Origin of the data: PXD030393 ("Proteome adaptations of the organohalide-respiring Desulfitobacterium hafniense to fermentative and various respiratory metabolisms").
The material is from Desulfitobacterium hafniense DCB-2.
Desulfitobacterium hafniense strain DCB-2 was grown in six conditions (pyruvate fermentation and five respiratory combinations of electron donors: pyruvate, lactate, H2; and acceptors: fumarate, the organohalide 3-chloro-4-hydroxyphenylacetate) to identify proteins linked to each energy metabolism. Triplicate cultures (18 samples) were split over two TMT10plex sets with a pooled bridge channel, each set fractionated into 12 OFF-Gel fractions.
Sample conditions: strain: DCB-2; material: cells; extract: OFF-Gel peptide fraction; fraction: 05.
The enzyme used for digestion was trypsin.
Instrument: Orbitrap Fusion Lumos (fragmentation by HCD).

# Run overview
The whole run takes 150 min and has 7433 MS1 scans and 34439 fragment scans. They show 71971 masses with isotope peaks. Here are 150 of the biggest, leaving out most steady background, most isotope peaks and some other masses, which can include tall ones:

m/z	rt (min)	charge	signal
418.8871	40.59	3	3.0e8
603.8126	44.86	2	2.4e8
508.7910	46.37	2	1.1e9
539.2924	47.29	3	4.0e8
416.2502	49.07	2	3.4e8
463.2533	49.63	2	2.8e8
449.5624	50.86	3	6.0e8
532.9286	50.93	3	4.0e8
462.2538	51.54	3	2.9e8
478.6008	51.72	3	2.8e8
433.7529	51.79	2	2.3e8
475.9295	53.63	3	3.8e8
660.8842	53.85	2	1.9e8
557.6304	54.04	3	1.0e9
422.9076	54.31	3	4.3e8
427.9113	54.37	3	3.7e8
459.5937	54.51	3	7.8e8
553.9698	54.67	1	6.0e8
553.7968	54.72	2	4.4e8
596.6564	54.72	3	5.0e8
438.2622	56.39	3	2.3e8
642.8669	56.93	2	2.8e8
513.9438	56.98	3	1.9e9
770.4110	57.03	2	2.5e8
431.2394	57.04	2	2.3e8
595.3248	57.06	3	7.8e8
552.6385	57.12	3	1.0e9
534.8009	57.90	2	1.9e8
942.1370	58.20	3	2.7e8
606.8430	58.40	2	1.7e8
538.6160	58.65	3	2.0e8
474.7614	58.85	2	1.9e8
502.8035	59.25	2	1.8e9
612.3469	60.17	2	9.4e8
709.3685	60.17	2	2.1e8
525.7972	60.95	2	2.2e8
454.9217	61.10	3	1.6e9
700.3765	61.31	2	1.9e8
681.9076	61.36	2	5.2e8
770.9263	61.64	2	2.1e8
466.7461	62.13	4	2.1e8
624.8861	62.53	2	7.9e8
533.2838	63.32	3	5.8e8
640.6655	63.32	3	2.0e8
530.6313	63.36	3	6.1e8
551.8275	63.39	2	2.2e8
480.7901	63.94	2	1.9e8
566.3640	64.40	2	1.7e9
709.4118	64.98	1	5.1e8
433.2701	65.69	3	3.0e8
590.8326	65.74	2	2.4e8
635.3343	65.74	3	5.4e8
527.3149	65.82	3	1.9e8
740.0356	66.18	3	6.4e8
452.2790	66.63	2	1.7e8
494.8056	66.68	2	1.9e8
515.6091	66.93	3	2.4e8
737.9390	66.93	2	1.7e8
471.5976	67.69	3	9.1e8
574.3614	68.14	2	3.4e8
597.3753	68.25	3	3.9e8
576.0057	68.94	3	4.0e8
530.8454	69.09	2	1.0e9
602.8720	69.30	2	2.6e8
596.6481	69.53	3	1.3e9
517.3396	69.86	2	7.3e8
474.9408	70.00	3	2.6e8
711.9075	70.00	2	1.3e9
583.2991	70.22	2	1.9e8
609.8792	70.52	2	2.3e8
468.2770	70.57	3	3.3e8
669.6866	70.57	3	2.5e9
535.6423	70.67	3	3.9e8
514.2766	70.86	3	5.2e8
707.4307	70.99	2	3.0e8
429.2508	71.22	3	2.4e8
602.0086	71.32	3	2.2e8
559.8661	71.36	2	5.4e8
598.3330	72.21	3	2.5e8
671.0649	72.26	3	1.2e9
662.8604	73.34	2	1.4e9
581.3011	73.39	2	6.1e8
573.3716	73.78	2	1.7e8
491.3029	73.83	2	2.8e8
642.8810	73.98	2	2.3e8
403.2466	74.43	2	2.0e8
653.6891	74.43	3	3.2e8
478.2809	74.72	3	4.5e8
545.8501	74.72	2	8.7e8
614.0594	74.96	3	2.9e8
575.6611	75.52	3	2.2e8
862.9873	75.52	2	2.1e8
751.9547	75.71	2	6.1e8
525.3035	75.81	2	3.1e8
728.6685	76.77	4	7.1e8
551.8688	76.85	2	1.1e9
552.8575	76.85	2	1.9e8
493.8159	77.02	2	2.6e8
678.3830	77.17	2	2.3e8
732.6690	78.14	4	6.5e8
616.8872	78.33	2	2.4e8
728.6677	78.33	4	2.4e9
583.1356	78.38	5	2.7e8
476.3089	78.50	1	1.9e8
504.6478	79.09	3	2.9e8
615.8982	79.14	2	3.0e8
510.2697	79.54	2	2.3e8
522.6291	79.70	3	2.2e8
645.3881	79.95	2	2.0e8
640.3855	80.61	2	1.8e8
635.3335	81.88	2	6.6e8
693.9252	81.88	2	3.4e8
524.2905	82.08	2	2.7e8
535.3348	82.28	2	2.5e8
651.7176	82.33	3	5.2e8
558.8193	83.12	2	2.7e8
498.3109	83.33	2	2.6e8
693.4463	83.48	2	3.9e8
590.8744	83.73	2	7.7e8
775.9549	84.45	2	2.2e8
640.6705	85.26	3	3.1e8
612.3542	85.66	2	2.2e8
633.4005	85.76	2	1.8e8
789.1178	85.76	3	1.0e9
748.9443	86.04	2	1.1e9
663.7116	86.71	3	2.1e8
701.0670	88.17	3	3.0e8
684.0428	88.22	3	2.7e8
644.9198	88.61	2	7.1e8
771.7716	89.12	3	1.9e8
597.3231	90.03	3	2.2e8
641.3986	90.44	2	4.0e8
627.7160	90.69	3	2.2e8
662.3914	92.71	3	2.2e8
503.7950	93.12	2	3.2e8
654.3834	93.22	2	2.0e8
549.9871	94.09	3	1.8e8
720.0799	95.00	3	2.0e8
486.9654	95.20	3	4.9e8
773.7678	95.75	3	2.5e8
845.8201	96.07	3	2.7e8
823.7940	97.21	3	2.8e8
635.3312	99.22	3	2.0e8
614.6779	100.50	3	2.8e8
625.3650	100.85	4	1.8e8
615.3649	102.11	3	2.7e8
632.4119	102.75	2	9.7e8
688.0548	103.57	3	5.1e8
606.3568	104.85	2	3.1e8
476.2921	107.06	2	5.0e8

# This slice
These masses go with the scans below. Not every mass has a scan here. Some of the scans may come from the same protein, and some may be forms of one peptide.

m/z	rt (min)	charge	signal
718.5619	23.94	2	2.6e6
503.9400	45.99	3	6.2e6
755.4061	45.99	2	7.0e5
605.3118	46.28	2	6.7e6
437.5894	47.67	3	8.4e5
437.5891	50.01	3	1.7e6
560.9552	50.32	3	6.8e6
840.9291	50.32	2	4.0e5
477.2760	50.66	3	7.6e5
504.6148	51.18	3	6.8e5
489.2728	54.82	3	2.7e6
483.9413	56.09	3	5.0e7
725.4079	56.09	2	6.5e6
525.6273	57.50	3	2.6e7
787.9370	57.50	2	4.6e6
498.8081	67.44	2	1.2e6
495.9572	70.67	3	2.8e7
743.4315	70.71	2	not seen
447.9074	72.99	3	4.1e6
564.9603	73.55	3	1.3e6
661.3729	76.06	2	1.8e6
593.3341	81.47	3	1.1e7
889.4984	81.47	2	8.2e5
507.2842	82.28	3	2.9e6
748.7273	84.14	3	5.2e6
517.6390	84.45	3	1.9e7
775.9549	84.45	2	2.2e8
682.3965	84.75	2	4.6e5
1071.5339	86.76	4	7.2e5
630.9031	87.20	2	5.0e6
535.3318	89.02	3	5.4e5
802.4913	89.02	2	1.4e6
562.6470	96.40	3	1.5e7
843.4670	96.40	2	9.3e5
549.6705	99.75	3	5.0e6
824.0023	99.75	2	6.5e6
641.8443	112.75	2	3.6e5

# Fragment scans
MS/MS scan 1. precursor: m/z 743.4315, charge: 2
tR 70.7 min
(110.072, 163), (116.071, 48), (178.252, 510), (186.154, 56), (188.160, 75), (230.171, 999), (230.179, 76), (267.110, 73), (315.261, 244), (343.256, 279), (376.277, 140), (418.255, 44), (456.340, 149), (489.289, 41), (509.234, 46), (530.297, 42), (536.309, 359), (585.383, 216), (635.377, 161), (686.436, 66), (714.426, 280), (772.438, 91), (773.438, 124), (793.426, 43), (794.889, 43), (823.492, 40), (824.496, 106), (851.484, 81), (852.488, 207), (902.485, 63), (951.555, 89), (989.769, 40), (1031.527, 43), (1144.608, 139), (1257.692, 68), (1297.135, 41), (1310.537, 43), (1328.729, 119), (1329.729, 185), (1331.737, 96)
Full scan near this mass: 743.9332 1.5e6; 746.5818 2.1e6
Peak labels: y1 = 376.277; y2 = 536.309; y3 = 635.377; y4 = 772.438; b1 = 343.256; b2 = 456.340; b3 = 585.383; b4 = 714.426; b5 = 851.484; a1 = 315.261; a4 = 686.436; a5 = 823.492; internal LEEH = 509.234; Imm-H = 110.072; intact tag = 230.171
Putative IDs:
1) [TMT6plex]-ILEEHVC[Carbamidomethyl]K[TMT6plex] [near certain, 99%]

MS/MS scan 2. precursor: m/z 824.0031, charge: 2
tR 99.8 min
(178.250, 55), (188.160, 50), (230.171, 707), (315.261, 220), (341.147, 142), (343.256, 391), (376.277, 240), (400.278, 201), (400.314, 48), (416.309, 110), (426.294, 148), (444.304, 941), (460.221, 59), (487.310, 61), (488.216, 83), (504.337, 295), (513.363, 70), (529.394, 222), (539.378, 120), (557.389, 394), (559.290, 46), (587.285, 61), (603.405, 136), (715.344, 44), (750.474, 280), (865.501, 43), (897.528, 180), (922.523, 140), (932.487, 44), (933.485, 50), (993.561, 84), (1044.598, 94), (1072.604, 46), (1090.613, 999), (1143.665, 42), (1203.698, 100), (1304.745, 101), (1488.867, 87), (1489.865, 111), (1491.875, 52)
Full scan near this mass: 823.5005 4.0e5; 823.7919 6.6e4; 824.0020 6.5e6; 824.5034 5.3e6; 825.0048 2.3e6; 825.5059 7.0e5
Peak labels: y1 = 376.277; y2 = 504.337; y3 = 603.405; y4 = 750.474; y5 = 865.501; y6 = 922.523; y7 = 993.561; y8 = 1090.613; y9 = 1203.698; y10 = 1304.745; b1 = 343.256; b2 = 444.304; b3 = 557.389; b7 = 897.528; b8 = 1044.598; b9 = 1143.665; y2-NH3 = 487.310; y8-H2O = 1072.604; b2-H2O = 426.294; b3-H2O = 539.378; a1 = 315.261; a2 = 416.309; a3 = 529.394; internal PAGD = 341.147; internal PAGDF = 488.216; internal PAGDFV = 587.285; intact tag = 230.171
Putative IDs:
1) [TMT6plex]-LTIPAGDFVQK[TMT6plex] [near certain, 99%]

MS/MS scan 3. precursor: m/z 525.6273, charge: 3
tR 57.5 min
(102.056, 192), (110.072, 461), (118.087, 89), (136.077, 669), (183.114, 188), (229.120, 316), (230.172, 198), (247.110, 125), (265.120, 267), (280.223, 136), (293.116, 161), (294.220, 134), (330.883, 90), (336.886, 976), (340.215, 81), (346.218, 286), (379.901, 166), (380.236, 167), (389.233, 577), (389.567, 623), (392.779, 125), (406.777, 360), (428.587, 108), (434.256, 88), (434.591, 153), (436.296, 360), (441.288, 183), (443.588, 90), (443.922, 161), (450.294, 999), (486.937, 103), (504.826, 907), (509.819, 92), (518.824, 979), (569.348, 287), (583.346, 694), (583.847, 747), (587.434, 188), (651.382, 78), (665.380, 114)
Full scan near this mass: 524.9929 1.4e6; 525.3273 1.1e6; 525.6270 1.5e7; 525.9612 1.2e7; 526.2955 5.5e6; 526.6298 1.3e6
Peak labels: y1 = 118.087; b1 = 587.434; b1^2+ = 294.220; b3^2+ = 406.777; b4^2+ = 450.294; b5^2+ = 518.824; b6^2+ = 583.346; y2-H2O = 229.120; b4-H2O^2+ = 441.288; b5-H2O^2+ = 509.819; internal EY-CO = 265.120; internal EY = 293.116; Imm-E = 102.056; Imm-H = 110.072; Imm-Y = 136.077; intact tag = 230.172; b6^2+ isotope = 583.847
Putative IDs:
1) [TMT6plex]-K[TMT6plex]PQSHEYEV [near certain, 99%]

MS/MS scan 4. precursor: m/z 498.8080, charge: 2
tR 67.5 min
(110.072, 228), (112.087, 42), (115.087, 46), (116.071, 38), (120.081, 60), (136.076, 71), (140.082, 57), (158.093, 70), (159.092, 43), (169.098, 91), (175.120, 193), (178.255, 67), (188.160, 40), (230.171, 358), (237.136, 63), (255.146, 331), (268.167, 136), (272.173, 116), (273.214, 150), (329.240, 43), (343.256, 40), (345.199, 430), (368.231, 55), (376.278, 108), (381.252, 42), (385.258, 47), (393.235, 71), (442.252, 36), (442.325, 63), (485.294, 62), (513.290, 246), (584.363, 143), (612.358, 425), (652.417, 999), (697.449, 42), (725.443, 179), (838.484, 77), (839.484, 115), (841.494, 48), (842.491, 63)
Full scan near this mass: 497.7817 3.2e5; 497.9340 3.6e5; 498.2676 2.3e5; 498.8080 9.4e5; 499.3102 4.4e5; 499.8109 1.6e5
Peak labels: y1 = 175.120; y2 = 272.173; y3 = 385.258; y6 = 652.417; b1 = 345.199; b2 = 442.252; b3 = 513.290; b4 = 612.358; b5 = 725.443; y1-NH3 = 158.093; y2-NH3 = 255.146; y3-NH3 = 368.231; a3 = 485.294; a4 = 584.363; a5 = 697.449; internal PA = 169.098; internal PAV = 268.167; internal PAVL = 381.252; Imm-R-NH3 = 112.087; intact tag = 230.171
Putative IDs:
1) [TMT6plex]-DPAVLPR [near certain, 99%]

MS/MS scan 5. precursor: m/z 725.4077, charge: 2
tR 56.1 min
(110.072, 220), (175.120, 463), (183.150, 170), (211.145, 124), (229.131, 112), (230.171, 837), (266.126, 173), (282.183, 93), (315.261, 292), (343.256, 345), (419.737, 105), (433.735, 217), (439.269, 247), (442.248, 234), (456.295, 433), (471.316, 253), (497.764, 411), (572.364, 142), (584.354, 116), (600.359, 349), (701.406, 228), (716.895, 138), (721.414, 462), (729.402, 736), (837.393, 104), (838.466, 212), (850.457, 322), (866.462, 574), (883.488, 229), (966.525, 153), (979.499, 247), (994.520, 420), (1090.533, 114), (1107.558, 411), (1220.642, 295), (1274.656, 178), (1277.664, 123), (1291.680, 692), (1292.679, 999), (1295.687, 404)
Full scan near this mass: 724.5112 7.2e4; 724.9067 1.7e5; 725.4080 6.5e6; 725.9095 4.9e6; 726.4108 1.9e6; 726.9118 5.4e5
Peak labels: y1 = 175.120; y4 = 456.295; y5 = 584.354; y6 = 721.414; y7 = 850.457; y8 = 979.499; y9 = 1107.558; b1 = 343.256; b2 = 471.316; b3 = 600.359; b4 = 729.402; b5 = 866.462; b5^2+ = 433.735; b6 = 994.520; b6^2+ = 497.764; y2-NH3 = 229.131; y4-NH3 = 439.269; y9-NH3 = 1090.533; a1 = 315.261; a3 = 572.364; a4 = 701.406; a5 = 838.466; a6 = 966.525; parent-NH3^2+ = 716.895; internal PL-CO = 183.150; internal PL = 211.145; internal HQ = 266.126; internal PLA = 282.183; Imm-H = 110.072; intact tag = 230.171
Putative IDs:
1) [TMT6plex]-LQEEHQPLAR [near certain, 99%]

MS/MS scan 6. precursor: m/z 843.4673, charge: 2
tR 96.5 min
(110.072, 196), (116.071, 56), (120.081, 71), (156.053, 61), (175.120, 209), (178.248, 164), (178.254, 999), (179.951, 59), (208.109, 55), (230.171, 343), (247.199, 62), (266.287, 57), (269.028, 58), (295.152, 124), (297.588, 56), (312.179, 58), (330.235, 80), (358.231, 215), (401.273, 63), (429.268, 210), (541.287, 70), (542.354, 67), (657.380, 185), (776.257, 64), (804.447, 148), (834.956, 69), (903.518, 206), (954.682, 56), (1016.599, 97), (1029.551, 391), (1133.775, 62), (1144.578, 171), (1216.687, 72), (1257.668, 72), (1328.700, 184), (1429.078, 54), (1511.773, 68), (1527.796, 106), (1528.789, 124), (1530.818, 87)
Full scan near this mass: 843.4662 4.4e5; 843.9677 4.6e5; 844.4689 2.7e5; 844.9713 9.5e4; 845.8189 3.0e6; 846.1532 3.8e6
Peak labels: y1 = 175.120; y2 = 312.179; y5 = 541.287; y9 = 1029.551; y10 = 1144.578; y11 = 1257.668; y12 = 1328.700; b1 = 358.231; b2 = 429.268; b3 = 542.354; b4 = 657.380; b5 = 804.447; b6 = 903.518; b7 = 1016.599; b9 = 1216.687; y2-NH3 = 295.152; a1 = 330.235; a2 = 401.273; parent-NH3^2+ = 834.956; Imm-H = 110.072; Imm-F = 120.081; intact tag = 230.171
Putative IDs:
1) [TMT6plex]-QAIDFVLEASAHR [near certain, 99%]

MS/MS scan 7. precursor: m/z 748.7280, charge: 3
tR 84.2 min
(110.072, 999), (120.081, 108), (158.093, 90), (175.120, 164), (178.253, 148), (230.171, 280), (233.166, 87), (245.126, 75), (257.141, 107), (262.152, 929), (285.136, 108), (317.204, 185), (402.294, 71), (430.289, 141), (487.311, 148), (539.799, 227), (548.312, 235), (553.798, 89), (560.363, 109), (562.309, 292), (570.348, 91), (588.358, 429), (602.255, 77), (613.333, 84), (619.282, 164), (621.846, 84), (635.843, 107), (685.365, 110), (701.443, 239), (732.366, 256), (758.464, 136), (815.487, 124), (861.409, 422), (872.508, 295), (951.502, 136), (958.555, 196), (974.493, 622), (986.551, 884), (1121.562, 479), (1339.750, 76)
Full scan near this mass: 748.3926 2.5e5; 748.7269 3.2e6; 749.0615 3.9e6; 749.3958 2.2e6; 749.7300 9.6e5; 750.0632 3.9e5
Peak labels: y1 = 175.120; y2 = 262.152; y5 = 619.282; y6 = 732.366; y7 = 861.409; y8 = 974.493; y9 = 1121.562; b1 = 317.204; b2 = 430.289; b3 = 487.311; b4 = 588.358; b5 = 701.443; b6 = 758.464; b7 = 815.487; b8 = 872.508; b9 = 986.551; b10^2+ = 562.309; b11^2+ = 635.843; y1-NH3 = 158.093; y2-NH3 = 245.126; y5-NH3 = 602.255; b4-H2O = 570.348; b10-NH3^2+ = 553.798; a2 = 402.294; a4 = 560.363; a9 = 958.555; internal HF-CO = 257.141; internal HF = 285.136; Imm-H = 110.072; Imm-F = 120.081; intact tag = 230.171
Putative IDs:
1) [TMT6plex]-SIGTLGGGNHFIEINQDSR [near certain, 99%]

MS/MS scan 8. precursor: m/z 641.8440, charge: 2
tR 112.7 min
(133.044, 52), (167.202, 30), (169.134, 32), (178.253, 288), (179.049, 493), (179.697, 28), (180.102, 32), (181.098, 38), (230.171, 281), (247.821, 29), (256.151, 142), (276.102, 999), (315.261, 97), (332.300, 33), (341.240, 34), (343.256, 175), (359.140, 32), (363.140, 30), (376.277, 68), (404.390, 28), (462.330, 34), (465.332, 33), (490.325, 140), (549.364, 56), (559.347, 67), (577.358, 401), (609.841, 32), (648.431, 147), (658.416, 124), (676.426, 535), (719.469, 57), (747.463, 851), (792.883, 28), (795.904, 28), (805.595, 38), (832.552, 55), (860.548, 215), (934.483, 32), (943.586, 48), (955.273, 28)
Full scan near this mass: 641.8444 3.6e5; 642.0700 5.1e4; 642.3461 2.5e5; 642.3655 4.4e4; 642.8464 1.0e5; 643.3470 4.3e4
Peak labels: y1 = 179.049; y2 = 276.102; b1 = 343.256; b2 = 490.325; b3 = 577.358; b4 = 676.426; b5 = 747.463; b6 = 860.548; y3-CH4SO = 359.140; b3-H2O = 559.347; b4-H2O = 658.416; b7-CH4SO = 943.586; a1 = 315.261; a2 = 462.330; a3 = 549.364; a4 = 648.431; a5 = 719.469; a6 = 832.552; parent-CH4SO^2+ = 609.841; Imm-C(cam) = 133.044; intact tag = 230.171
Putative IDs:
1) [TMT6plex]-IFSVAIM[Oxidation]PC[Carbamidomethyl] [near certain, 99%]

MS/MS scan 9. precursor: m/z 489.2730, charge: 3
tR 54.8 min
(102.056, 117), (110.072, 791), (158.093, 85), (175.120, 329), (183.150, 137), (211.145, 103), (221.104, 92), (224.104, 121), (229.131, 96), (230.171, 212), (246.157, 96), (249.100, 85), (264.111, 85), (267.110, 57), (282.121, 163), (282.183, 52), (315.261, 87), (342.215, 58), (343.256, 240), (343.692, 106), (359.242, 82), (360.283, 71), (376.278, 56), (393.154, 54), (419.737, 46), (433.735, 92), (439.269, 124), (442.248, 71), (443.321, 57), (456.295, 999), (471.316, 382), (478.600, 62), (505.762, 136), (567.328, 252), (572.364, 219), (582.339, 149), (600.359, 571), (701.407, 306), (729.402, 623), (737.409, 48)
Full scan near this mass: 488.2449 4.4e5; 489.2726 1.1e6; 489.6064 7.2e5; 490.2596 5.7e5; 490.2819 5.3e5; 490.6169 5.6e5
Compared with scan 5, this peptide measures about 16.00 Da heavier. The peaks in common include that scan's b1, b2, b3, b4, y1 and y4. Shifted by that mass, divided by the ion's charge: scan 5's b6^2+ to 505.762, y6 to 737.409.
Peak labels: y1 = 175.120; y2 = 246.157; y3 = 359.242; y4 = 456.295; y6 = 737.409; y7^2+ = 433.735; b1 = 343.256; b2 = 471.316; b3 = 600.359; b4 = 729.402; b6^2+ = 505.762; y1-NH3 = 158.093; y2-NH3 = 229.131; y3-NH3 = 342.215; y4-NH3 = 439.269; y5-NH3 = 567.328; a1 = 315.261; a2 = 443.321; a3 = 572.364; a4 = 701.407; internal PL-CO = 183.150; internal PL = 211.145; internal H[Oxidation]Q = 282.121; internal PLA = 282.183; Imm-E = 102.056; Imm-H = 110.072; intact tag = 230.171
Putative IDs:
1) [TMT6plex]-LQEEH[Oxidation]QPLAR [likely, 75%]

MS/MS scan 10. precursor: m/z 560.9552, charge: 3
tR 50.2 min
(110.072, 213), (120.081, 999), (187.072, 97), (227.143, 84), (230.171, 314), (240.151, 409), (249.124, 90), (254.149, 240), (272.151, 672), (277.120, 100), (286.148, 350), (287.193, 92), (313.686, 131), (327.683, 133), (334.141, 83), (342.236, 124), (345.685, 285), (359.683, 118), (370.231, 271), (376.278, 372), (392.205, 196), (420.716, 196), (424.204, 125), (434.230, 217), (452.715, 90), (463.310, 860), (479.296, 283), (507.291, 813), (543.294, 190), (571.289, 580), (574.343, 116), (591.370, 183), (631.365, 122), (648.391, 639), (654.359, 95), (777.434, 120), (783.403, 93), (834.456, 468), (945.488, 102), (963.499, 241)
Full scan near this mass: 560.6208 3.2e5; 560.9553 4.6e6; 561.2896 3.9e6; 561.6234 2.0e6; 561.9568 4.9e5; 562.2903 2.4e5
Peak labels: y1 = 376.278; y2 = 463.310; y3 = 591.370; y4 = 648.391; y5 = 777.434; y6 = 834.456; y7 = 963.499; b1 = 287.193; b2 = 434.230; b3 = 571.289; b3^2+ = 286.148; b4^2+ = 359.683; b5^2+ = 424.204; b6^2+ = 452.715; y3-NH3 = 574.343; y4-NH3 = 631.365; y7-H2O = 945.488; b2-CH4SO = 370.231; b3-CH4SO = 507.291; b4-CH4SO = 654.359; b5-CH4SO = 783.403; a3 = 543.294; internal EG = 187.072; internal FE-CO = 249.124; internal FE = 277.120; internal FEG = 334.141; Imm-H = 110.072; Imm-F = 120.081; intact tag = 230.171
Putative IDs:
1) [TMT6plex]-GM[Oxidation]HFEGEGQSK[TMT6plex] [near certain, 99%]

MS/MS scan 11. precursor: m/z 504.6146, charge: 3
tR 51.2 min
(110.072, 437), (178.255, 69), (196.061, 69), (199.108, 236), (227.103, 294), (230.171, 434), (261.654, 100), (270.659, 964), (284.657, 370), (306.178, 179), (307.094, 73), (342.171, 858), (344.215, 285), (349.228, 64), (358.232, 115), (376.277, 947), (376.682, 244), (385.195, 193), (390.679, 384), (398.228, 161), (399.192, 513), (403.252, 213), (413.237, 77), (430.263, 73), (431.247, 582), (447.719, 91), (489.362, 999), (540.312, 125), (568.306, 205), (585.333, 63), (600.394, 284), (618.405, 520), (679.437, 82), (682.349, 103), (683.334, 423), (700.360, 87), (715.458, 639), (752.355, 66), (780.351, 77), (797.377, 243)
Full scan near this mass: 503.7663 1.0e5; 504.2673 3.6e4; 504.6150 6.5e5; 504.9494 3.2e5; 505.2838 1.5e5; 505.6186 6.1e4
Peak labels: y1 = 376.277; y2 = 489.362; y3 = 618.405; y4 = 715.458; y4^2+ = 358.232; b1 = 344.215; b2 = 431.247; b3 = 568.306; b3^2+ = 284.657; b4 = 683.334; b4^2+ = 342.171; b5 = 797.377; b5^2+ = 399.192; b6^2+ = 447.719; y3-H2O = 600.394; b2-H2O = 413.237; b5-NH3 = 780.351; b5-NH3^2+ = 390.679; a2 = 403.252; a3 = 540.312; internal PQ[Deamidated]-CO = 199.108; internal PQ[Deamidated] = 227.103; Imm-H = 110.072; intact tag = 230.171
Putative IDs:
1) [TMT6plex]-NSHDNPQ[Deamidated]IK[TMT6plex] [near certain, 99%]

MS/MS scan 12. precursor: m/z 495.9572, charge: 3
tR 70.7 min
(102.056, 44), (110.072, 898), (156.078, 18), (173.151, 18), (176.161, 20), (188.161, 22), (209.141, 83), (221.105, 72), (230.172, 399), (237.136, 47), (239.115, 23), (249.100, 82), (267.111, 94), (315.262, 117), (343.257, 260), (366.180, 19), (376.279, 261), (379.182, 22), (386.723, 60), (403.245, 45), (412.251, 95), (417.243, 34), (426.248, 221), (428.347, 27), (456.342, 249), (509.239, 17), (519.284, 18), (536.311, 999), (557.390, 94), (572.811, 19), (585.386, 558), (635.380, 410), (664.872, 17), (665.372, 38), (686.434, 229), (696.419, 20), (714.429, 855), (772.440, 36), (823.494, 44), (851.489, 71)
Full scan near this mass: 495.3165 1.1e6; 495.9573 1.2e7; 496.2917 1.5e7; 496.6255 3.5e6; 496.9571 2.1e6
The same neutral mass as scan 1, in a different charge state and at about the same time. Shared peaks include that scan's b2, b3, b4, b5, y1, y2, y3 and y4.
Peak labels: y1 = 376.279; y2 = 536.311; y3 = 635.380; y4 = 772.440; y4^2+ = 386.723; b1 = 343.257; b2 = 456.342; b3 = 585.386; b4 = 714.429; b5 = 851.489; b5^2+ = 426.248; y2-NH3 = 519.284; b4-H2O = 696.419; b5-H2O^2+ = 417.243; a1 = 315.262; a2 = 428.347; a3 = 557.390; a4 = 686.434; a5 = 823.494; internal HV-CO = 209.141; internal HV = 237.136; internal EH-CO = 239.115; internal EH-H2O = 249.100; internal EH = 267.111; internal EHV = 366.180; internal LEEH = 509.239; Imm-E = 102.056; Imm-H = 110.072; intact tag = 230.172
Putative IDs:
1) [TMT6plex]-ILEEHVC[Carbamidomethyl]K[TMT6plex] [near certain, 99%]

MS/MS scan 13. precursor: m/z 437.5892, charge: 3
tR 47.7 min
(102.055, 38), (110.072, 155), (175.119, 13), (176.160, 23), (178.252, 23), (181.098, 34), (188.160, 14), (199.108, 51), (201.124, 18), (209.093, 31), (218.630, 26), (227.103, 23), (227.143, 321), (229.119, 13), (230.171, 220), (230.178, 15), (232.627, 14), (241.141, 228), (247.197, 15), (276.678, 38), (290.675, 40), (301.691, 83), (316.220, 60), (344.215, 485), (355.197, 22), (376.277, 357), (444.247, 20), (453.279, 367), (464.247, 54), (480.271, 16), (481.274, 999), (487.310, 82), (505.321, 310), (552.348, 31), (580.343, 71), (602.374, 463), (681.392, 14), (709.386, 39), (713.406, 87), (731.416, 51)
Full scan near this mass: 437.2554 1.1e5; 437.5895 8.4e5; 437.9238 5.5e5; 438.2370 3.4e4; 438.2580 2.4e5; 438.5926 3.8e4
Peak labels: y1 = 376.277; y2 = 505.321; y3 = 602.374; y3^2+ = 301.691; y4 = 731.416; b1 = 344.215; b2 = 481.274; b2^2+ = 241.141; b3 = 580.343; b3^2+ = 290.675; b4 = 709.386; b4^2+ = 355.197; y2-H2O = 487.310; y4-H2O = 713.406; b2-NH3 = 464.247; b2-NH3^2+ = 232.627; a1 = 316.220; a2 = 453.279; a3 = 552.348; a4 = 681.392; internal EP-CO = 199.108; internal VE-CO = 201.124; internal EP-H2O = 209.093; internal EP = 227.103; internal VE = 229.119; Imm-E = 102.055; Imm-H = 110.072; intact tag = 230.171
Putative IDs:
1) [TMT6plex]-NHVEPQ[Deamidated]K[TMT6plex] [near certain, 99%]

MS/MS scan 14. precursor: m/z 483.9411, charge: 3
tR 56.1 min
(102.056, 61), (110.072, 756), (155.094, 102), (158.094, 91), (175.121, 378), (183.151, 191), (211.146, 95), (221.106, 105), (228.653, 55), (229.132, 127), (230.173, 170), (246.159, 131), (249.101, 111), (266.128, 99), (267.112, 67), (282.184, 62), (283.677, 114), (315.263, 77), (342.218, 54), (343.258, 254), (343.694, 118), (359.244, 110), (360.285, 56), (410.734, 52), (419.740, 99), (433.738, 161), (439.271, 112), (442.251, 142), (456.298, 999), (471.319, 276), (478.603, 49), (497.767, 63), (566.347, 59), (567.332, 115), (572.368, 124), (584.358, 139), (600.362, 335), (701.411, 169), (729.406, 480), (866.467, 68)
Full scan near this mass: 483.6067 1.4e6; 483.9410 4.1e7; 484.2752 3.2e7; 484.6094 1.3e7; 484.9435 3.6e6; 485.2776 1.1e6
The same neutral mass as scan 5, at another charge and at about the same time. Shared peaks include that scan's b3, b4, b5, b5^2+, b6^2+, y1, y4 and y5.
Peak labels: y1 = 175.121; y2 = 246.159; y3 = 359.244; y4 = 456.298; y4^2+ = 228.653; y5 = 584.358; b1 = 343.258; b2 = 471.319; b3 = 600.362; b4 = 729.406; b5 = 866.467; b5^2+ = 433.738; b6^2+ = 497.767; y1-NH3 = 158.094; y2-NH3 = 229.132; y3-NH3 = 342.218; y4-NH3 = 439.271; y5-NH3 = 567.332; a1 = 315.263; a3 = 572.368; a4 = 701.411; internal PL-CO = 183.151; internal PL = 211.146; internal EH-H2O = 249.101; internal HQ = 266.128; internal EH = 267.112; internal PLA = 282.184; Imm-E = 102.056; Imm-H = 110.072; intact tag = 230.173
Putative IDs:
1) [TMT6plex]-LQEEHQPLAR [near certain, 99%]

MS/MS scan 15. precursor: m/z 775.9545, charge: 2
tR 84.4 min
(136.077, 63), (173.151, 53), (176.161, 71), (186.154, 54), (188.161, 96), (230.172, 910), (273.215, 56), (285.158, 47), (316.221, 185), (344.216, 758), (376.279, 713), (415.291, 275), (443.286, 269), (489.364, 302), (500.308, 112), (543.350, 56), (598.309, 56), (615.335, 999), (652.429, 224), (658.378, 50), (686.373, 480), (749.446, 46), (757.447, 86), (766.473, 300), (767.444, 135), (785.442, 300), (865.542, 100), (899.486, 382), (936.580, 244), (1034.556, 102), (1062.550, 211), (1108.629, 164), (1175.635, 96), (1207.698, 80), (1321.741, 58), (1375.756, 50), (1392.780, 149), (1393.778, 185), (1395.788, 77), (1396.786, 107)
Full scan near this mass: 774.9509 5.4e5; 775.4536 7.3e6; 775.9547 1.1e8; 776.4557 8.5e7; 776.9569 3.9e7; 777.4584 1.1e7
Peak labels: y1 = 376.279; y2 = 489.364; y3 = 652.429; y4 = 766.473; y5 = 865.542; y6 = 936.580; y8 = 1108.629; y9 = 1207.698; b1 = 344.216; b2 = 443.286; b3 = 500.308; b4 = 615.335; b5 = 686.373; b6 = 785.442; b7 = 899.486; b8 = 1062.550; b9 = 1175.635; y4-NH3 = 749.446; b4-NH3 = 598.309; a1 = 316.221; a2 = 415.291; a5 = 658.378; a6 = 757.447; a8 = 1034.556; parent-NH3^2+ = 767.444; internal AVN = 285.158; Imm-Y = 136.077; intact tag = 230.172
Putative IDs:
1) [TMT6plex]-NVGDAVNYIK[TMT6plex] [near certain, 99%]

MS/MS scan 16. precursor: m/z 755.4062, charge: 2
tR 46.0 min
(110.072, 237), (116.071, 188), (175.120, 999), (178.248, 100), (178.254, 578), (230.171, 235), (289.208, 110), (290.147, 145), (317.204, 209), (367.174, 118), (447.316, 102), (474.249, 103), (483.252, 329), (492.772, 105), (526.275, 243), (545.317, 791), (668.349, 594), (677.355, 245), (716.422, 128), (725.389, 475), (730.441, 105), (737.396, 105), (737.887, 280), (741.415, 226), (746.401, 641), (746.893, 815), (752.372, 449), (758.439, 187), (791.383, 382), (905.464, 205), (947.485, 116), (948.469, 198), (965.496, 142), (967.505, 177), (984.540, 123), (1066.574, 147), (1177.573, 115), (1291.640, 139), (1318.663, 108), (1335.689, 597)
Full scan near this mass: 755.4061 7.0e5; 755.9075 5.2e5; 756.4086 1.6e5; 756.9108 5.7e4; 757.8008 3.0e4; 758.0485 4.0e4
Peak labels: y1 = 175.120; y2 = 290.147; y4 = 526.275; y6 = 752.372; y8 = 965.496; y8^2+ = 483.252; b1 = 317.204; b3 = 545.317; b5 = 758.439; b7 = 984.540; b7^2+ = 492.772; b10 = 1335.689; b10^2+ = 668.349; y8-H2O = 947.485; y8-NH3 = 948.469; y8-H2O^2+ = 474.249; b5-NH3 = 741.415; b7-NH3 = 967.505; b8-NH3 = 1066.574; b10-NH3 = 1318.663; a1 = 289.208; a5 = 730.441; parent-H2O^2+ = 746.401; parent-NH3^2+ = 746.893; Imm-H = 110.072; intact tag = 230.171
Putative IDs:
1) [TMT6plex]-SIDGRPEVHDR [near certain, 99%]

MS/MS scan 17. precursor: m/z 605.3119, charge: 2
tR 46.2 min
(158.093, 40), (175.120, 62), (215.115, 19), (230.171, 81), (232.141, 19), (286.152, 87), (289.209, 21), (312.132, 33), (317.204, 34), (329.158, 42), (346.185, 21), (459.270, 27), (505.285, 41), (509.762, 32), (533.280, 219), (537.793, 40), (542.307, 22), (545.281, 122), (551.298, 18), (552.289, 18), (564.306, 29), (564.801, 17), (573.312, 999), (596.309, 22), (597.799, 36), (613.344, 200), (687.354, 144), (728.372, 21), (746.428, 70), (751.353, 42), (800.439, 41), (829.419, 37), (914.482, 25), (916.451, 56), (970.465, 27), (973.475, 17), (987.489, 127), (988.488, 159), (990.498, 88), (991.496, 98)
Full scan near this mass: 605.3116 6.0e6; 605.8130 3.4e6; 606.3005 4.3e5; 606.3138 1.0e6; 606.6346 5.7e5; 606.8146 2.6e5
Peak labels: y1 = 175.120; y2 = 232.141; y3 = 346.185; y4 = 459.270; b1 = 317.204; b3 = 533.280; b5 = 751.353; y1-NH3 = 158.093; y2-NH3 = 215.115; y3-NH3 = 329.158; y5-CH4SO = 542.307; y6-CH4SO = 613.344; y7-CH4SO = 728.372; y8-CH4SO = 829.419; b5-CH4SO = 687.354; b6-CH4SO = 800.439; b7-CH4SO = 914.482; a1 = 289.209; a3 = 505.285; parent-CH4SO^2+ = 573.312; parent-H2O^2+ = 596.309; intact tag = 230.171
Putative IDs:
1) [TMT6plex]-STDAM[Oxidation]INGR [near certain, 99%]

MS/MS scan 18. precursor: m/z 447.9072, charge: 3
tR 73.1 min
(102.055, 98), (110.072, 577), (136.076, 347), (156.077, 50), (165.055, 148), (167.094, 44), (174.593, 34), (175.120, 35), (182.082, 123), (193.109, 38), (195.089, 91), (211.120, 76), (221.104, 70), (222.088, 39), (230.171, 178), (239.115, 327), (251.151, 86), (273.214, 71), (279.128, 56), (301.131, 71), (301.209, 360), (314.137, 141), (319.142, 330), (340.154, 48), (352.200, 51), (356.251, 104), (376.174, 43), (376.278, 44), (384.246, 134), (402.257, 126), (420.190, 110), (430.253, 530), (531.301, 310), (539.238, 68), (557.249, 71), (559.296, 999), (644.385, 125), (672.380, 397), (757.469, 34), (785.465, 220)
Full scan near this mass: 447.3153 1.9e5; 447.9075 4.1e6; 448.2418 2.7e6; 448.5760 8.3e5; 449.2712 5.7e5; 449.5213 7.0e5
Peak labels: y1 = 182.082; y2 = 319.142; y3 = 420.190; y4 = 557.249; y4^2+ = 279.128; b1 = 301.209; b2 = 430.253; b3 = 559.296; b4 = 672.380; b5 = 785.465; y2-H2O = 301.131; y4-H2O = 539.238; a1 = 273.214; a2 = 402.257; a3 = 531.301; a4 = 644.385; a5 = 757.469; internal HT-CO = 211.120; internal HT-H2O = 221.104; internal HT = 239.115; internal LH = 251.151; internal LHT = 352.200; internal HTH = 376.174; Imm-E = 102.055; Imm-H = 110.072; Imm-Y = 136.076; intact tag = 230.171
Putative IDs:
1) [TMT6plex]-AEELLHTHY [near certain, 99%]

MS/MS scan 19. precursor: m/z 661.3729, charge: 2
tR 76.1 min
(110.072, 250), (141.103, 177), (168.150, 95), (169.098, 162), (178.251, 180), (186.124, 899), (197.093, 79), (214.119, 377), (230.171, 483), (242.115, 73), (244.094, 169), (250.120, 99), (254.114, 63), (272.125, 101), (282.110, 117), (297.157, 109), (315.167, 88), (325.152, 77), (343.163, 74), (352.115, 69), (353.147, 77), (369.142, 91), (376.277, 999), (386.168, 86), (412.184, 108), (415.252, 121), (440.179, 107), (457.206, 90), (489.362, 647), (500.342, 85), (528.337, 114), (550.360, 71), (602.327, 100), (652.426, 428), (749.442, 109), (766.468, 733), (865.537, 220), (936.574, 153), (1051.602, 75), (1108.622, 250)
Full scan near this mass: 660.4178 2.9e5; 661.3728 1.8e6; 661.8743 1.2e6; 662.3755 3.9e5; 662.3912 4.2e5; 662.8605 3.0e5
Compared with scan 15, this peptide measures about 229.16 Da lighter. The peaks in common include scan 15's y1, y2, y3, y4, y5, y6 and y8. Moved by the same mass: that scan's b2 to 214.119, b4 to 386.168, b5 to 457.206.
Peak labels: y1 = 376.277; y2 = 489.362; y3 = 652.426; y4 = 766.468; y5 = 865.537; y6 = 936.574; y7 = 1051.602; y8 = 1108.622; b2 = 214.119; b4 = 386.168; b5 = 457.206; y4-NH3 = 749.442; b2-NH3 = 197.093; b3-NH3 = 254.114; b4-NH3 = 369.142; b5-NH3 = 440.179; a2 = 186.124; internal GDA = 244.094; internal VGD = 272.125; internal VGDA = 343.163; intact tag = 230.171
Putative IDs:
1) NVGDAVNYIK[TMT6plex] [near certain, 99%]

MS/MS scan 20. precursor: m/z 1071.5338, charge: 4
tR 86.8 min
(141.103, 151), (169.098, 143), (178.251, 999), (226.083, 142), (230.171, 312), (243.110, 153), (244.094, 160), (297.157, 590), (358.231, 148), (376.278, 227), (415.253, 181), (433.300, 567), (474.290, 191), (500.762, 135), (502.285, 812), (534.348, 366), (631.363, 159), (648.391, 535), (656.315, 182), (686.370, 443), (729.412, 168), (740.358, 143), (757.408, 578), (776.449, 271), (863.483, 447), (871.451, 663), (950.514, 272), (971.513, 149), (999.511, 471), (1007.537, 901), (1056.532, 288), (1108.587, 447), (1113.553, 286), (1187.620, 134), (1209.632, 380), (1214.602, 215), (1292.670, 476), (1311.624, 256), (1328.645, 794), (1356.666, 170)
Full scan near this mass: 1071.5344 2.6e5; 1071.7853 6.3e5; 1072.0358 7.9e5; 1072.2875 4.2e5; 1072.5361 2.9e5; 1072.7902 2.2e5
Peak labels: y1 = 376.278; y2 = 433.300; y3 = 534.348; y4 = 648.391; y5 = 776.449; y6 = 863.483; y7 = 950.514; y8 = 1007.537; y9 = 1108.587; y10 = 1209.632; y11 = 1356.666; b2 = 358.231; b3 = 415.253; b4 = 502.285; b6 = 686.370; b7 = 757.408; b8 = 871.451; b9 = 999.511; b10 = 1056.532; b11 = 1113.553; b12 = 1214.602; b13 = 1328.645; y4-NH3 = 631.363; y11-CH4SO = 1292.670; b13-NH3 = 1311.624; a4 = 474.290; a7 = 729.412; a9 = 971.513; internal PA-CO = 141.103; internal PA = 169.098; internal NQ = 243.110; internal DQ = 244.094; internal PAQ = 297.157; intact tag = 230.171
Putative IDs:
1) [TMT6plex]-GAGSPSANQGGTNPAQVGLGSM[Oxidation]VSSIDQIM[Oxidation]TTGSSQNTGK[TMT6plex] [near certain, 99%]

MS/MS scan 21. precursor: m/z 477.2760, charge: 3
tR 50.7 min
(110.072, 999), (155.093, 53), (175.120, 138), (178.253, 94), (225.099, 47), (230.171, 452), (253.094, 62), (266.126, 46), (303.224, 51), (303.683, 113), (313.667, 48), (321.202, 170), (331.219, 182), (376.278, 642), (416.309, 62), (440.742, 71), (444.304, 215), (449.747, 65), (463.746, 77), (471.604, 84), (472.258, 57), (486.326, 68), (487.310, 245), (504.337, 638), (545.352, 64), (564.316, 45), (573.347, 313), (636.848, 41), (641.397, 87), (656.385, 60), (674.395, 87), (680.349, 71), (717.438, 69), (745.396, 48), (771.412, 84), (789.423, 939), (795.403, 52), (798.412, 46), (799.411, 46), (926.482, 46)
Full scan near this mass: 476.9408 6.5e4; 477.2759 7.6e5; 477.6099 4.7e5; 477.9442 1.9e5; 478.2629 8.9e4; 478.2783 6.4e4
Peak labels: y1 = 376.278; y2 = 504.337; y3 = 641.397; y3^2+ = 321.202; b1 = 331.219; b2 = 444.304; b3 = 573.347; b4 = 674.395; b5 = 789.423; b6 = 926.482; b6^2+ = 463.746; y2-H2O = 486.326; y2-NH3 = 487.310; b4-H2O = 656.385; b5-H2O = 771.412; a1 = 303.224; a2 = 416.309; a3 = 545.352; parent-NH3^3+ = 471.604; internal DH-CO = 225.099; internal DH = 253.094; internal HQ = 266.126; Imm-H = 110.072; intact tag = 230.171
Putative IDs:
1) [TMT6plex]-TIETDHQK[TMT6plex] [near certain, 99%]

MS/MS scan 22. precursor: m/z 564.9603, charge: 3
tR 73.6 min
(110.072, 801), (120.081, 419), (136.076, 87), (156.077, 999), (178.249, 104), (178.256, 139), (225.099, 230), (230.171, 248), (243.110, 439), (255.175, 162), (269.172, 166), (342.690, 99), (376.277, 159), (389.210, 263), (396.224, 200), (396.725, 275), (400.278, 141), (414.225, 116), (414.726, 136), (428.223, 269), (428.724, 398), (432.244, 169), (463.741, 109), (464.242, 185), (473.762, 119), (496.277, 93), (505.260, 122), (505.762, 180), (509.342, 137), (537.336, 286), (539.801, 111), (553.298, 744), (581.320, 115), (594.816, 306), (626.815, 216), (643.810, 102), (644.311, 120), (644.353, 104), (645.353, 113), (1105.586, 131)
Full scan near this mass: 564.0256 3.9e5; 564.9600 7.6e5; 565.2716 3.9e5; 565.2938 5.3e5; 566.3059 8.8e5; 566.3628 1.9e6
Peak labels: y1 = 156.077; y2 = 243.110; b4^2+ = 389.210; b6^2+ = 496.277; b7 = 1105.586; b7^2+ = 553.298; b8^2+ = 626.815; y2-H2O = 225.099; b3-NH3 = 645.353; Imm-H = 110.072; Imm-F = 120.081; intact tag = 230.171
Putative IDs:
1) [TMT6plex]-FREDTINM[Oxidation]VVSH [near certain, 99%]

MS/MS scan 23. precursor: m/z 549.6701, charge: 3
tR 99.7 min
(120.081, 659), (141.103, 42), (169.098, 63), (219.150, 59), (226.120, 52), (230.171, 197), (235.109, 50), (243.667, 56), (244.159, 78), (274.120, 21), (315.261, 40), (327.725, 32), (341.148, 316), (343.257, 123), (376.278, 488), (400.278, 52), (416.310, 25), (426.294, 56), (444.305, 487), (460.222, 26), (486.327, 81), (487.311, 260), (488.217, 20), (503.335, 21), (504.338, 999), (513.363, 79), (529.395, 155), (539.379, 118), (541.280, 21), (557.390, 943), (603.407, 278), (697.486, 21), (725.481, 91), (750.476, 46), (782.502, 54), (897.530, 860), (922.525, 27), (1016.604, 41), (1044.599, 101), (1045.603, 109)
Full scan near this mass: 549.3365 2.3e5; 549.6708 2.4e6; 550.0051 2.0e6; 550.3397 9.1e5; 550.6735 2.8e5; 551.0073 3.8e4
Same neutral mass as scan 2, in a different charge state and at about the same time. Shared peaks include scan 2's b3, b7, b8, y1, y2, y3, y4 and y6.
Peak labels: y1 = 376.278; y2 = 504.338; y3 = 603.407; y4 = 750.476; y6 = 922.525; b1 = 343.257; b2 = 444.305; b3 = 557.390; b5 = 725.481; b6 = 782.502; b7 = 897.530; b8 = 1044.599; y2-H2O = 486.327; y2-NH3 = 487.311; y2-NH3^2+ = 244.159; b2-H2O = 426.294; b3-H2O = 539.379; a1 = 315.261; a2 = 416.310; a3 = 529.395; a5 = 697.486; a8 = 1016.604; internal PA-CO = 141.103; internal PA = 169.098; internal PAG = 226.120; internal PAGD = 341.148; internal PAGDF = 488.217; Imm-F = 120.081; intact tag = 230.171; b8 isotope = 1045.603
Putative IDs:
1) [TMT6plex]-LTIPAGDFVQK[TMT6plex] [near certain, 99%]

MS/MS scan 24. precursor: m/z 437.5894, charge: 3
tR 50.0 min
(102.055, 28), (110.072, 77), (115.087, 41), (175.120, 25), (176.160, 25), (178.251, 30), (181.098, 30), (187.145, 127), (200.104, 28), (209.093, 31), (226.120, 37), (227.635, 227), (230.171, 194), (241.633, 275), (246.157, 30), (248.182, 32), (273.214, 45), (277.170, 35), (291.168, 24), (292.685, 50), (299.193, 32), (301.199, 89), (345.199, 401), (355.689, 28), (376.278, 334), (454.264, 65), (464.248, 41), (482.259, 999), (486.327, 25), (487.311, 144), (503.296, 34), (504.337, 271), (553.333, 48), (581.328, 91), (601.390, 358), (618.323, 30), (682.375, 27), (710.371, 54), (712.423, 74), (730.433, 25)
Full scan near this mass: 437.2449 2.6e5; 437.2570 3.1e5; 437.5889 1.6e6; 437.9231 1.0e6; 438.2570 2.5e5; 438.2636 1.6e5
Peak labels: y1 = 376.278; y2 = 504.337; y3 = 601.390; y3^2+ = 301.199; y4 = 730.433; y5^3+ = 277.170; b1 = 345.199; b2 = 482.259; b2^2+ = 241.633; b3 = 581.328; b3^2+ = 291.168; b4 = 710.371; b4^2+ = 355.689; y2-H2O = 486.327; y2-NH3 = 487.311; y3-NH3^2+ = 292.685; y4-H2O = 712.423; b2-H2O = 464.248; a2 = 454.264; a3 = 553.333; a4 = 682.375; internal PQ = 226.120; Imm-E = 102.055; Imm-H = 110.072; intact tag = 230.171
Putative IDs:
1) [TMT6plex]-N[Deamidated]HVEPQK[TMT6plex] [near certain, 99%]

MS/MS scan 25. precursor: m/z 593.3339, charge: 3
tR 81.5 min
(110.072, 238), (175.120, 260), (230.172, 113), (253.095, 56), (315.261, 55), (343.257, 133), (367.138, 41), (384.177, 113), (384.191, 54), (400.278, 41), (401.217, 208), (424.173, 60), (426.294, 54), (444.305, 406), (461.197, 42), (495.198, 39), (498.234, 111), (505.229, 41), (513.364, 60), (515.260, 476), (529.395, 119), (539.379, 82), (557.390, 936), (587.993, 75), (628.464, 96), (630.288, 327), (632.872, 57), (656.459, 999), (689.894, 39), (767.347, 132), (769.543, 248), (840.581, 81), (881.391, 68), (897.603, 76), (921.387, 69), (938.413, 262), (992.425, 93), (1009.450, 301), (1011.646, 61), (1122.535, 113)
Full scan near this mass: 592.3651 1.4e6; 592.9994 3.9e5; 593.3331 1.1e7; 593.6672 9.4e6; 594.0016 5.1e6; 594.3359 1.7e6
Peak labels: y1 = 175.120; y3 = 401.217; y4 = 515.260; y5 = 630.288; y6 = 767.347; y6^2+ = 384.177; y7 = 881.391; y8 = 938.413; y9 = 1009.450; y9^2+ = 505.229; y10 = 1122.535; b1 = 343.257; b2 = 444.305; b3 = 557.390; b4 = 656.459; b5 = 769.543; b6 = 840.581; b7 = 897.603; b8 = 1011.646; y3-NH3 = 384.191; y4-NH3 = 498.234; y8-NH3 = 921.387; y8-NH3^2+ = 461.197; y9-NH3 = 992.425; b2-H2O = 426.294; b3-H2O = 539.379; a1 = 315.261; a3 = 529.395; a4 = 628.464; internal HD = 253.095; internal NHD = 367.138; Imm-H = 110.072; intact tag = 230.172
Putative IDs:
1) [TMT6plex]-LTLVIAGNHDNPER [near certain, 99%]

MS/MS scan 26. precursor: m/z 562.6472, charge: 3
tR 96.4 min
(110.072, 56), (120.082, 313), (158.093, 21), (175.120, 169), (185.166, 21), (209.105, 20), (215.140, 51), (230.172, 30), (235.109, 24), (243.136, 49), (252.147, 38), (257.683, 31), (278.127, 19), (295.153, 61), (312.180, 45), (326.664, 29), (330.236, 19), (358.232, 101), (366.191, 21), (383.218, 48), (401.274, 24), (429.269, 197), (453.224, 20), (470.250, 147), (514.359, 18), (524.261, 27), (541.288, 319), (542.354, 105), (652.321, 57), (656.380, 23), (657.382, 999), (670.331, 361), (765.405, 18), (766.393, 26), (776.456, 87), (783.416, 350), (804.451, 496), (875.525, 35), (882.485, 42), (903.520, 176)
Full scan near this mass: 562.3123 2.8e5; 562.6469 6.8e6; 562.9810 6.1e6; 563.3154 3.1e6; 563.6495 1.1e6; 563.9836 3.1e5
Same neutral mass as scan 6, at another charge and at about the same time. The peaks in common include that scan's b2, b3, b4, b5, b6, y1, y2 and y5.
Peak labels: y1 = 175.120; y2 = 312.180; y3 = 383.218; y4 = 470.250; y5 = 541.288; y6 = 670.331; y7 = 783.416; y8 = 882.485; b1 = 358.232; b2 = 429.269; b3 = 542.354; b4 = 657.382; b5 = 804.451; b6 = 903.520; y1-NH3 = 158.093; y2-NH3 = 295.153; y3-NH3 = 366.191; y4-NH3 = 453.224; y5-NH3 = 524.261; y6-H2O = 652.321; y6-H2O^2+ = 326.664; y7-H2O = 765.405; y7-NH3 = 766.393; a1 = 330.236; a2 = 401.274; a3 = 514.359; a5 = 776.456; a6 = 875.525; internal AH = 209.105; internal LE-CO = 215.140; internal LE = 243.136; Imm-H = 110.072; Imm-F = 120.082; intact tag = 230.172
Putative IDs:
1) [TMT6plex]-QAIDFVLEASAHR [near certain, 99%]

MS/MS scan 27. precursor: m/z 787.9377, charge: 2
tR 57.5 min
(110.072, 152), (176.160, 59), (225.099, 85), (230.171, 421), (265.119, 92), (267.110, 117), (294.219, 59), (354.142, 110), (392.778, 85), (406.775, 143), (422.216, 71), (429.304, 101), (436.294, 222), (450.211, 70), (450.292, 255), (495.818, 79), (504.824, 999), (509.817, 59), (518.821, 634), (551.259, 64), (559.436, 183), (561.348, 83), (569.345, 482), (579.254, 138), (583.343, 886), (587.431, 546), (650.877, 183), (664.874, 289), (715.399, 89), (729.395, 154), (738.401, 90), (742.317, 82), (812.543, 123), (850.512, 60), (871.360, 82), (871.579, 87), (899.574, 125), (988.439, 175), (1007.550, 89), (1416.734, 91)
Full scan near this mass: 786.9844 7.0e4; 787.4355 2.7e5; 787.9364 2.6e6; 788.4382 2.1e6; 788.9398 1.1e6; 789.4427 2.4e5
The same neutral mass as scan 3, at another charge and at about the same time. Shared peaks include scan 3's b1, b4^2+, b5^2+ and b6^2+.
Peak labels: y8 = 988.439; b1 = 587.431; b3 = 812.543; b4 = 899.574; b4^2+ = 450.292; b5^2+ = 518.821; b6^2+ = 583.343; b7^2+ = 664.874; b8^2+ = 729.395; b5-H2O^2+ = 509.817; a1 = 559.436; a4 = 871.579; internal SH = 225.099; internal HE = 267.110; internal SHE = 354.142; internal PQSH = 450.211; internal PQSHE = 579.254; internal PQSHEY = 742.317; Imm-H = 110.072; intact tag = 230.171
Putative IDs:
1) [TMT6plex]-K[TMT6plex]PQSHEYEV [near certain, 99%]

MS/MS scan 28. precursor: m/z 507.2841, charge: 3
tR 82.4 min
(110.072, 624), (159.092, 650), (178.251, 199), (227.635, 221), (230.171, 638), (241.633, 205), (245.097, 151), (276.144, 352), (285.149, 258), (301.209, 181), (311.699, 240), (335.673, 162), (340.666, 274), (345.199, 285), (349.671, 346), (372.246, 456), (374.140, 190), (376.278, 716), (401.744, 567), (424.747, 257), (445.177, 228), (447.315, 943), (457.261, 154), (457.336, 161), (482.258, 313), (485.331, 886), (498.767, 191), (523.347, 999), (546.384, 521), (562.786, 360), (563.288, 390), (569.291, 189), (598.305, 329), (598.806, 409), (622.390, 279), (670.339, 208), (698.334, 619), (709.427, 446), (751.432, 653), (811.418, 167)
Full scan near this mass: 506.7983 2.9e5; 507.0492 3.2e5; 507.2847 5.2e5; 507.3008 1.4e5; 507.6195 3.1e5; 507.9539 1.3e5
Peak labels: y1 = 376.278; y2 = 523.347; y3 = 709.427; b1 = 345.199; b2 = 482.258; b2^2+ = 241.633; b3 = 569.291; b3^2+ = 285.149; b4 = 698.334; b4^2+ = 349.671; b5 = 811.418; b3-H2O^2+ = 276.144; b4-H2O^2+ = 340.666; a4 = 670.339; Imm-H = 110.072; Imm-W = 159.092; intact tag = 230.171
Putative IDs:
1) [TMT6plex]-DHSEIWFK[TMT6plex] [near certain, 99%]

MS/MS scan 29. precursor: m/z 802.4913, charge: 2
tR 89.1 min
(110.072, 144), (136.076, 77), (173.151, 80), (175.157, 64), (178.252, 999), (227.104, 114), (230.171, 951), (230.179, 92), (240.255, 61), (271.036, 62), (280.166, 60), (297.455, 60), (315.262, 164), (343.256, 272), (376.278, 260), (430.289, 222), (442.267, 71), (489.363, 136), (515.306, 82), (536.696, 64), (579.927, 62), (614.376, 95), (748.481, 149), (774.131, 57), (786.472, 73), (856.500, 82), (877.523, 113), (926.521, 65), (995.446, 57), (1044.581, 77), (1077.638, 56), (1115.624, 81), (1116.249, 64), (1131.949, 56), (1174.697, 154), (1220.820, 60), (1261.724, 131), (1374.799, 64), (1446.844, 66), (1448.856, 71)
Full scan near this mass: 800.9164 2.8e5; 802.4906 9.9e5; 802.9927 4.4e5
Peak labels: y1 = 376.278; y2 = 489.363; y5 = 748.481; y6 = 877.523; y8 = 1077.638; y9 = 1174.697; y10 = 1261.724; b1 = 343.256; b2 = 430.289; b4 = 614.376; b6 = 856.500; b8 = 1044.581; b9 = 1115.624; a1 = 315.262; intact tag = 230.171
Putative IDs:
1) [TMT6plex]-LSPSLESTALK[TMT6plex] [near certain, 99%]

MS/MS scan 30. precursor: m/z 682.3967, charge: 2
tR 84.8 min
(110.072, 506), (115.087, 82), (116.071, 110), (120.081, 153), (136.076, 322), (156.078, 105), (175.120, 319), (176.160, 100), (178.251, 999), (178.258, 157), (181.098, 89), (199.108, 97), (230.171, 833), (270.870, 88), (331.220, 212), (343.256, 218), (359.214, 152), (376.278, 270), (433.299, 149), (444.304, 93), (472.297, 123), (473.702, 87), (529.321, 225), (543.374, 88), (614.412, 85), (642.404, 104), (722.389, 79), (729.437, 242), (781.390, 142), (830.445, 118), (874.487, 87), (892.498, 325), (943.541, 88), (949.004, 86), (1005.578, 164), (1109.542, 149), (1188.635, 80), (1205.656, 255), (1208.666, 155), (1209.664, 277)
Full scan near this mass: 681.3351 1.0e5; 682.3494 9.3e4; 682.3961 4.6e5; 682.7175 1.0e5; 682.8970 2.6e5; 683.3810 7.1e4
Peak labels: y1 = 175.120; y6 = 722.389; y9 = 1005.578; b1 = 359.214; b2 = 472.297; b3 = 529.321; b4 = 642.404; b5 = 729.437; b6 = 892.498; b6-H2O = 874.487; a1 = 331.220; a2 = 444.304; a4 = 614.412; Imm-Y = 136.076; intact tag = 230.171
Putative IDs:
1) [TMT6plex]-ELGISYPTVR [near certain, 99%]

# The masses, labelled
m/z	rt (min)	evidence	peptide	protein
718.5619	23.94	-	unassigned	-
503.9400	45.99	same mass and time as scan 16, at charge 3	[TMT6plex]-SIDGRPEVHDR	Radical SAM domain protein (B8G0H7)
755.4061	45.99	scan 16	[TMT6plex]-SIDGRPEVHDR	Radical SAM domain protein (B8G0H7)
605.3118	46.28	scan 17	[TMT6plex]-STDAM[Oxidation]INGR	Flagellar hook protein FlgE (B8FTP1)
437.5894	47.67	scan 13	[TMT6plex]-NHVEPQ[Deamidated]K[TMT6plex]	Hydrogenase, Fe-only (B8FXM1)
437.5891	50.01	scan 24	[TMT6plex]-N[Deamidated]HVEPQK[TMT6plex]	Hydrogenase, Fe-only (B8FXM1)
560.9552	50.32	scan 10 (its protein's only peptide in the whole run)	[TMT6plex]-GM[Oxidation]HFEGEGQSK[TMT6plex]	OsmC family protein (B8FX85) (rests on one peptide)
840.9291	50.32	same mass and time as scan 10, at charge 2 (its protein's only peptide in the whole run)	[TMT6plex]-GM[Oxidation]HFEGEGQSK[TMT6plex]	OsmC family protein (B8FX85) (rests on one peptide)
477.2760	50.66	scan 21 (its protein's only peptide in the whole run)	[TMT6plex]-TIETDHQK[TMT6plex]	DUF4130 domain-containing protein (B8FR23) (rests on one peptide)
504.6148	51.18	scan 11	[TMT6plex]-NSHDNPQ[Deamidated]IK[TMT6plex]	Hydrogenase, Fe-only (B8FXM1)
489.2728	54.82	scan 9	[TMT6plex]-LQEEH[Oxidation]QPLAR (uncertain)	Radical SAM domain protein (B8G0H7), if the peptide is right
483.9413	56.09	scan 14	[TMT6plex]-LQEEHQPLAR	Radical SAM domain protein (B8G0H7)
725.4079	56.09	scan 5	[TMT6plex]-LQEEHQPLAR	Radical SAM domain protein (B8G0H7)
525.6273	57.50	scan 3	[TMT6plex]-K[TMT6plex]PQSHEYEV	Hydrogenase, Fe-only (B8FXM1)
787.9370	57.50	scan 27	[TMT6plex]-K[TMT6plex]PQSHEYEV	Hydrogenase, Fe-only (B8FXM1)
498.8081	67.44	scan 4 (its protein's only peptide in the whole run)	[TMT6plex]-DPAVLPR	Polysaccharide biosynthesis protein (B8FWK0) (rests on one peptide)
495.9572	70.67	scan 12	[TMT6plex]-ILEEHVC[Carbamidomethyl]K[TMT6plex]	MazG nucleotide pyrophosphohydrolase (B8FVM9)
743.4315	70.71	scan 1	[TMT6plex]-ILEEHVC[Carbamidomethyl]K[TMT6plex]	MazG nucleotide pyrophosphohydrolase (B8FVM9)
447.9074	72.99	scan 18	[TMT6plex]-AEELLHTHY	Hydrogenase, Fe-only (B8FXM1)
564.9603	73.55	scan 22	[TMT6plex]-FREDTINM[Oxidation]VVSH	sbcD
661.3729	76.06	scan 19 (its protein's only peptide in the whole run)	NVGDAVNYIK[TMT6plex]	acpP (rests on one peptide)
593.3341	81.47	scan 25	[TMT6plex]-LTLVIAGNHDNPER	sbcD
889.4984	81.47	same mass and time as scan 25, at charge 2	[TMT6plex]-LTLVIAGNHDNPER	sbcD
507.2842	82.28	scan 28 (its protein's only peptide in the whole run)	[TMT6plex]-DHSEIWFK[TMT6plex]	trmB (rests on one peptide)
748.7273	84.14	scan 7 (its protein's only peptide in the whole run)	[TMT6plex]-SIGTLGGGNHFIEINQDSR	3'-phosphate/5'-hydroxy nucleic acid ligase (B8FV64) (rests on one peptide)
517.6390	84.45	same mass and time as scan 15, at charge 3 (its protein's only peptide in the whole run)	[TMT6plex]-NVGDAVNYIK[TMT6plex]	acpP (rests on one peptide)
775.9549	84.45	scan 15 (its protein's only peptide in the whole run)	[TMT6plex]-NVGDAVNYIK[TMT6plex]	acpP (rests on one peptide)
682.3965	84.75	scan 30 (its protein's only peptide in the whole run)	[TMT6plex]-ELGISYPTVR	DUF2089 domain-containing protein (B8FZS2) (rests on one peptide)
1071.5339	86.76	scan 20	[TMT6plex]-GAGSPSANQGGTNPAQVGLGSM[Oxidation]VSSIDQIM[Oxidation]TTGSSQNTGK[TMT6plex]	Flagellar hook protein FlgE (B8FTP1)
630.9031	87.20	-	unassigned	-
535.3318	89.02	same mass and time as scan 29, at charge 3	[TMT6plex]-LSPSLESTALK[TMT6plex]	MazG nucleotide pyrophosphohydrolase (B8FVM9)
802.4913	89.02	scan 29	[TMT6plex]-LSPSLESTALK[TMT6plex]	MazG nucleotide pyrophosphohydrolase (B8FVM9)
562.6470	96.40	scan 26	[TMT6plex]-QAIDFVLEASAHR	Radical SAM domain protein (B8G0H7)
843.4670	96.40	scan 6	[TMT6plex]-QAIDFVLEASAHR	Radical SAM domain protein (B8G0H7)
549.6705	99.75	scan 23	[TMT6plex]-LTIPAGDFVQK[TMT6plex]	Flagellar hook protein FlgE (B8FTP1)
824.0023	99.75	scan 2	[TMT6plex]-LTIPAGDFVQK[TMT6plex]	Flagellar hook protein FlgE (B8FTP1)
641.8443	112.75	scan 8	[TMT6plex]-IFSVAIM[Oxidation]PC[Carbamidomethyl]	Hydrogenase, Fe-only (B8FXM1)

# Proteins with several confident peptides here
- Scans 1, 12 and 29: 2 peptides of MazG nucleotide pyrophosphohydrolase (Dhaf_4426, B8FVM9). These scans cover residues 24-34 and 97-104 of its 112 residues.
- Scans 2, 17, 20 and 23: 3 peptides of Flagellar hook protein FlgE (Dhaf_4124, B8FTP1). These scans cover residues 51-99 and 242-252 of its 426 residues.
- Scans 3, 8, 11, 13, 18, 24 and 27: 5 peptides of Hydrogenase, Fe-only (Dhaf_4621, B8FXM1). These scans cover residues 267-282, 477-485, 500-508 and 519-527 of its 527 residues.
- Scans 5, 6, 14, 16 and 26: 3 peptides of Radical SAM domain protein (Dhaf_4919, B8G0H7). These scans cover residues 48-57, 149-161 and 227-237 of its 476 residues. Scan 9 may belong here too.
- Scans 22 and 25: 2 peptides of Nuclease SbcCD subunit D (sbcD, B8FW37). These scans cover residues 77-90 and 186-197 of its 409 residues.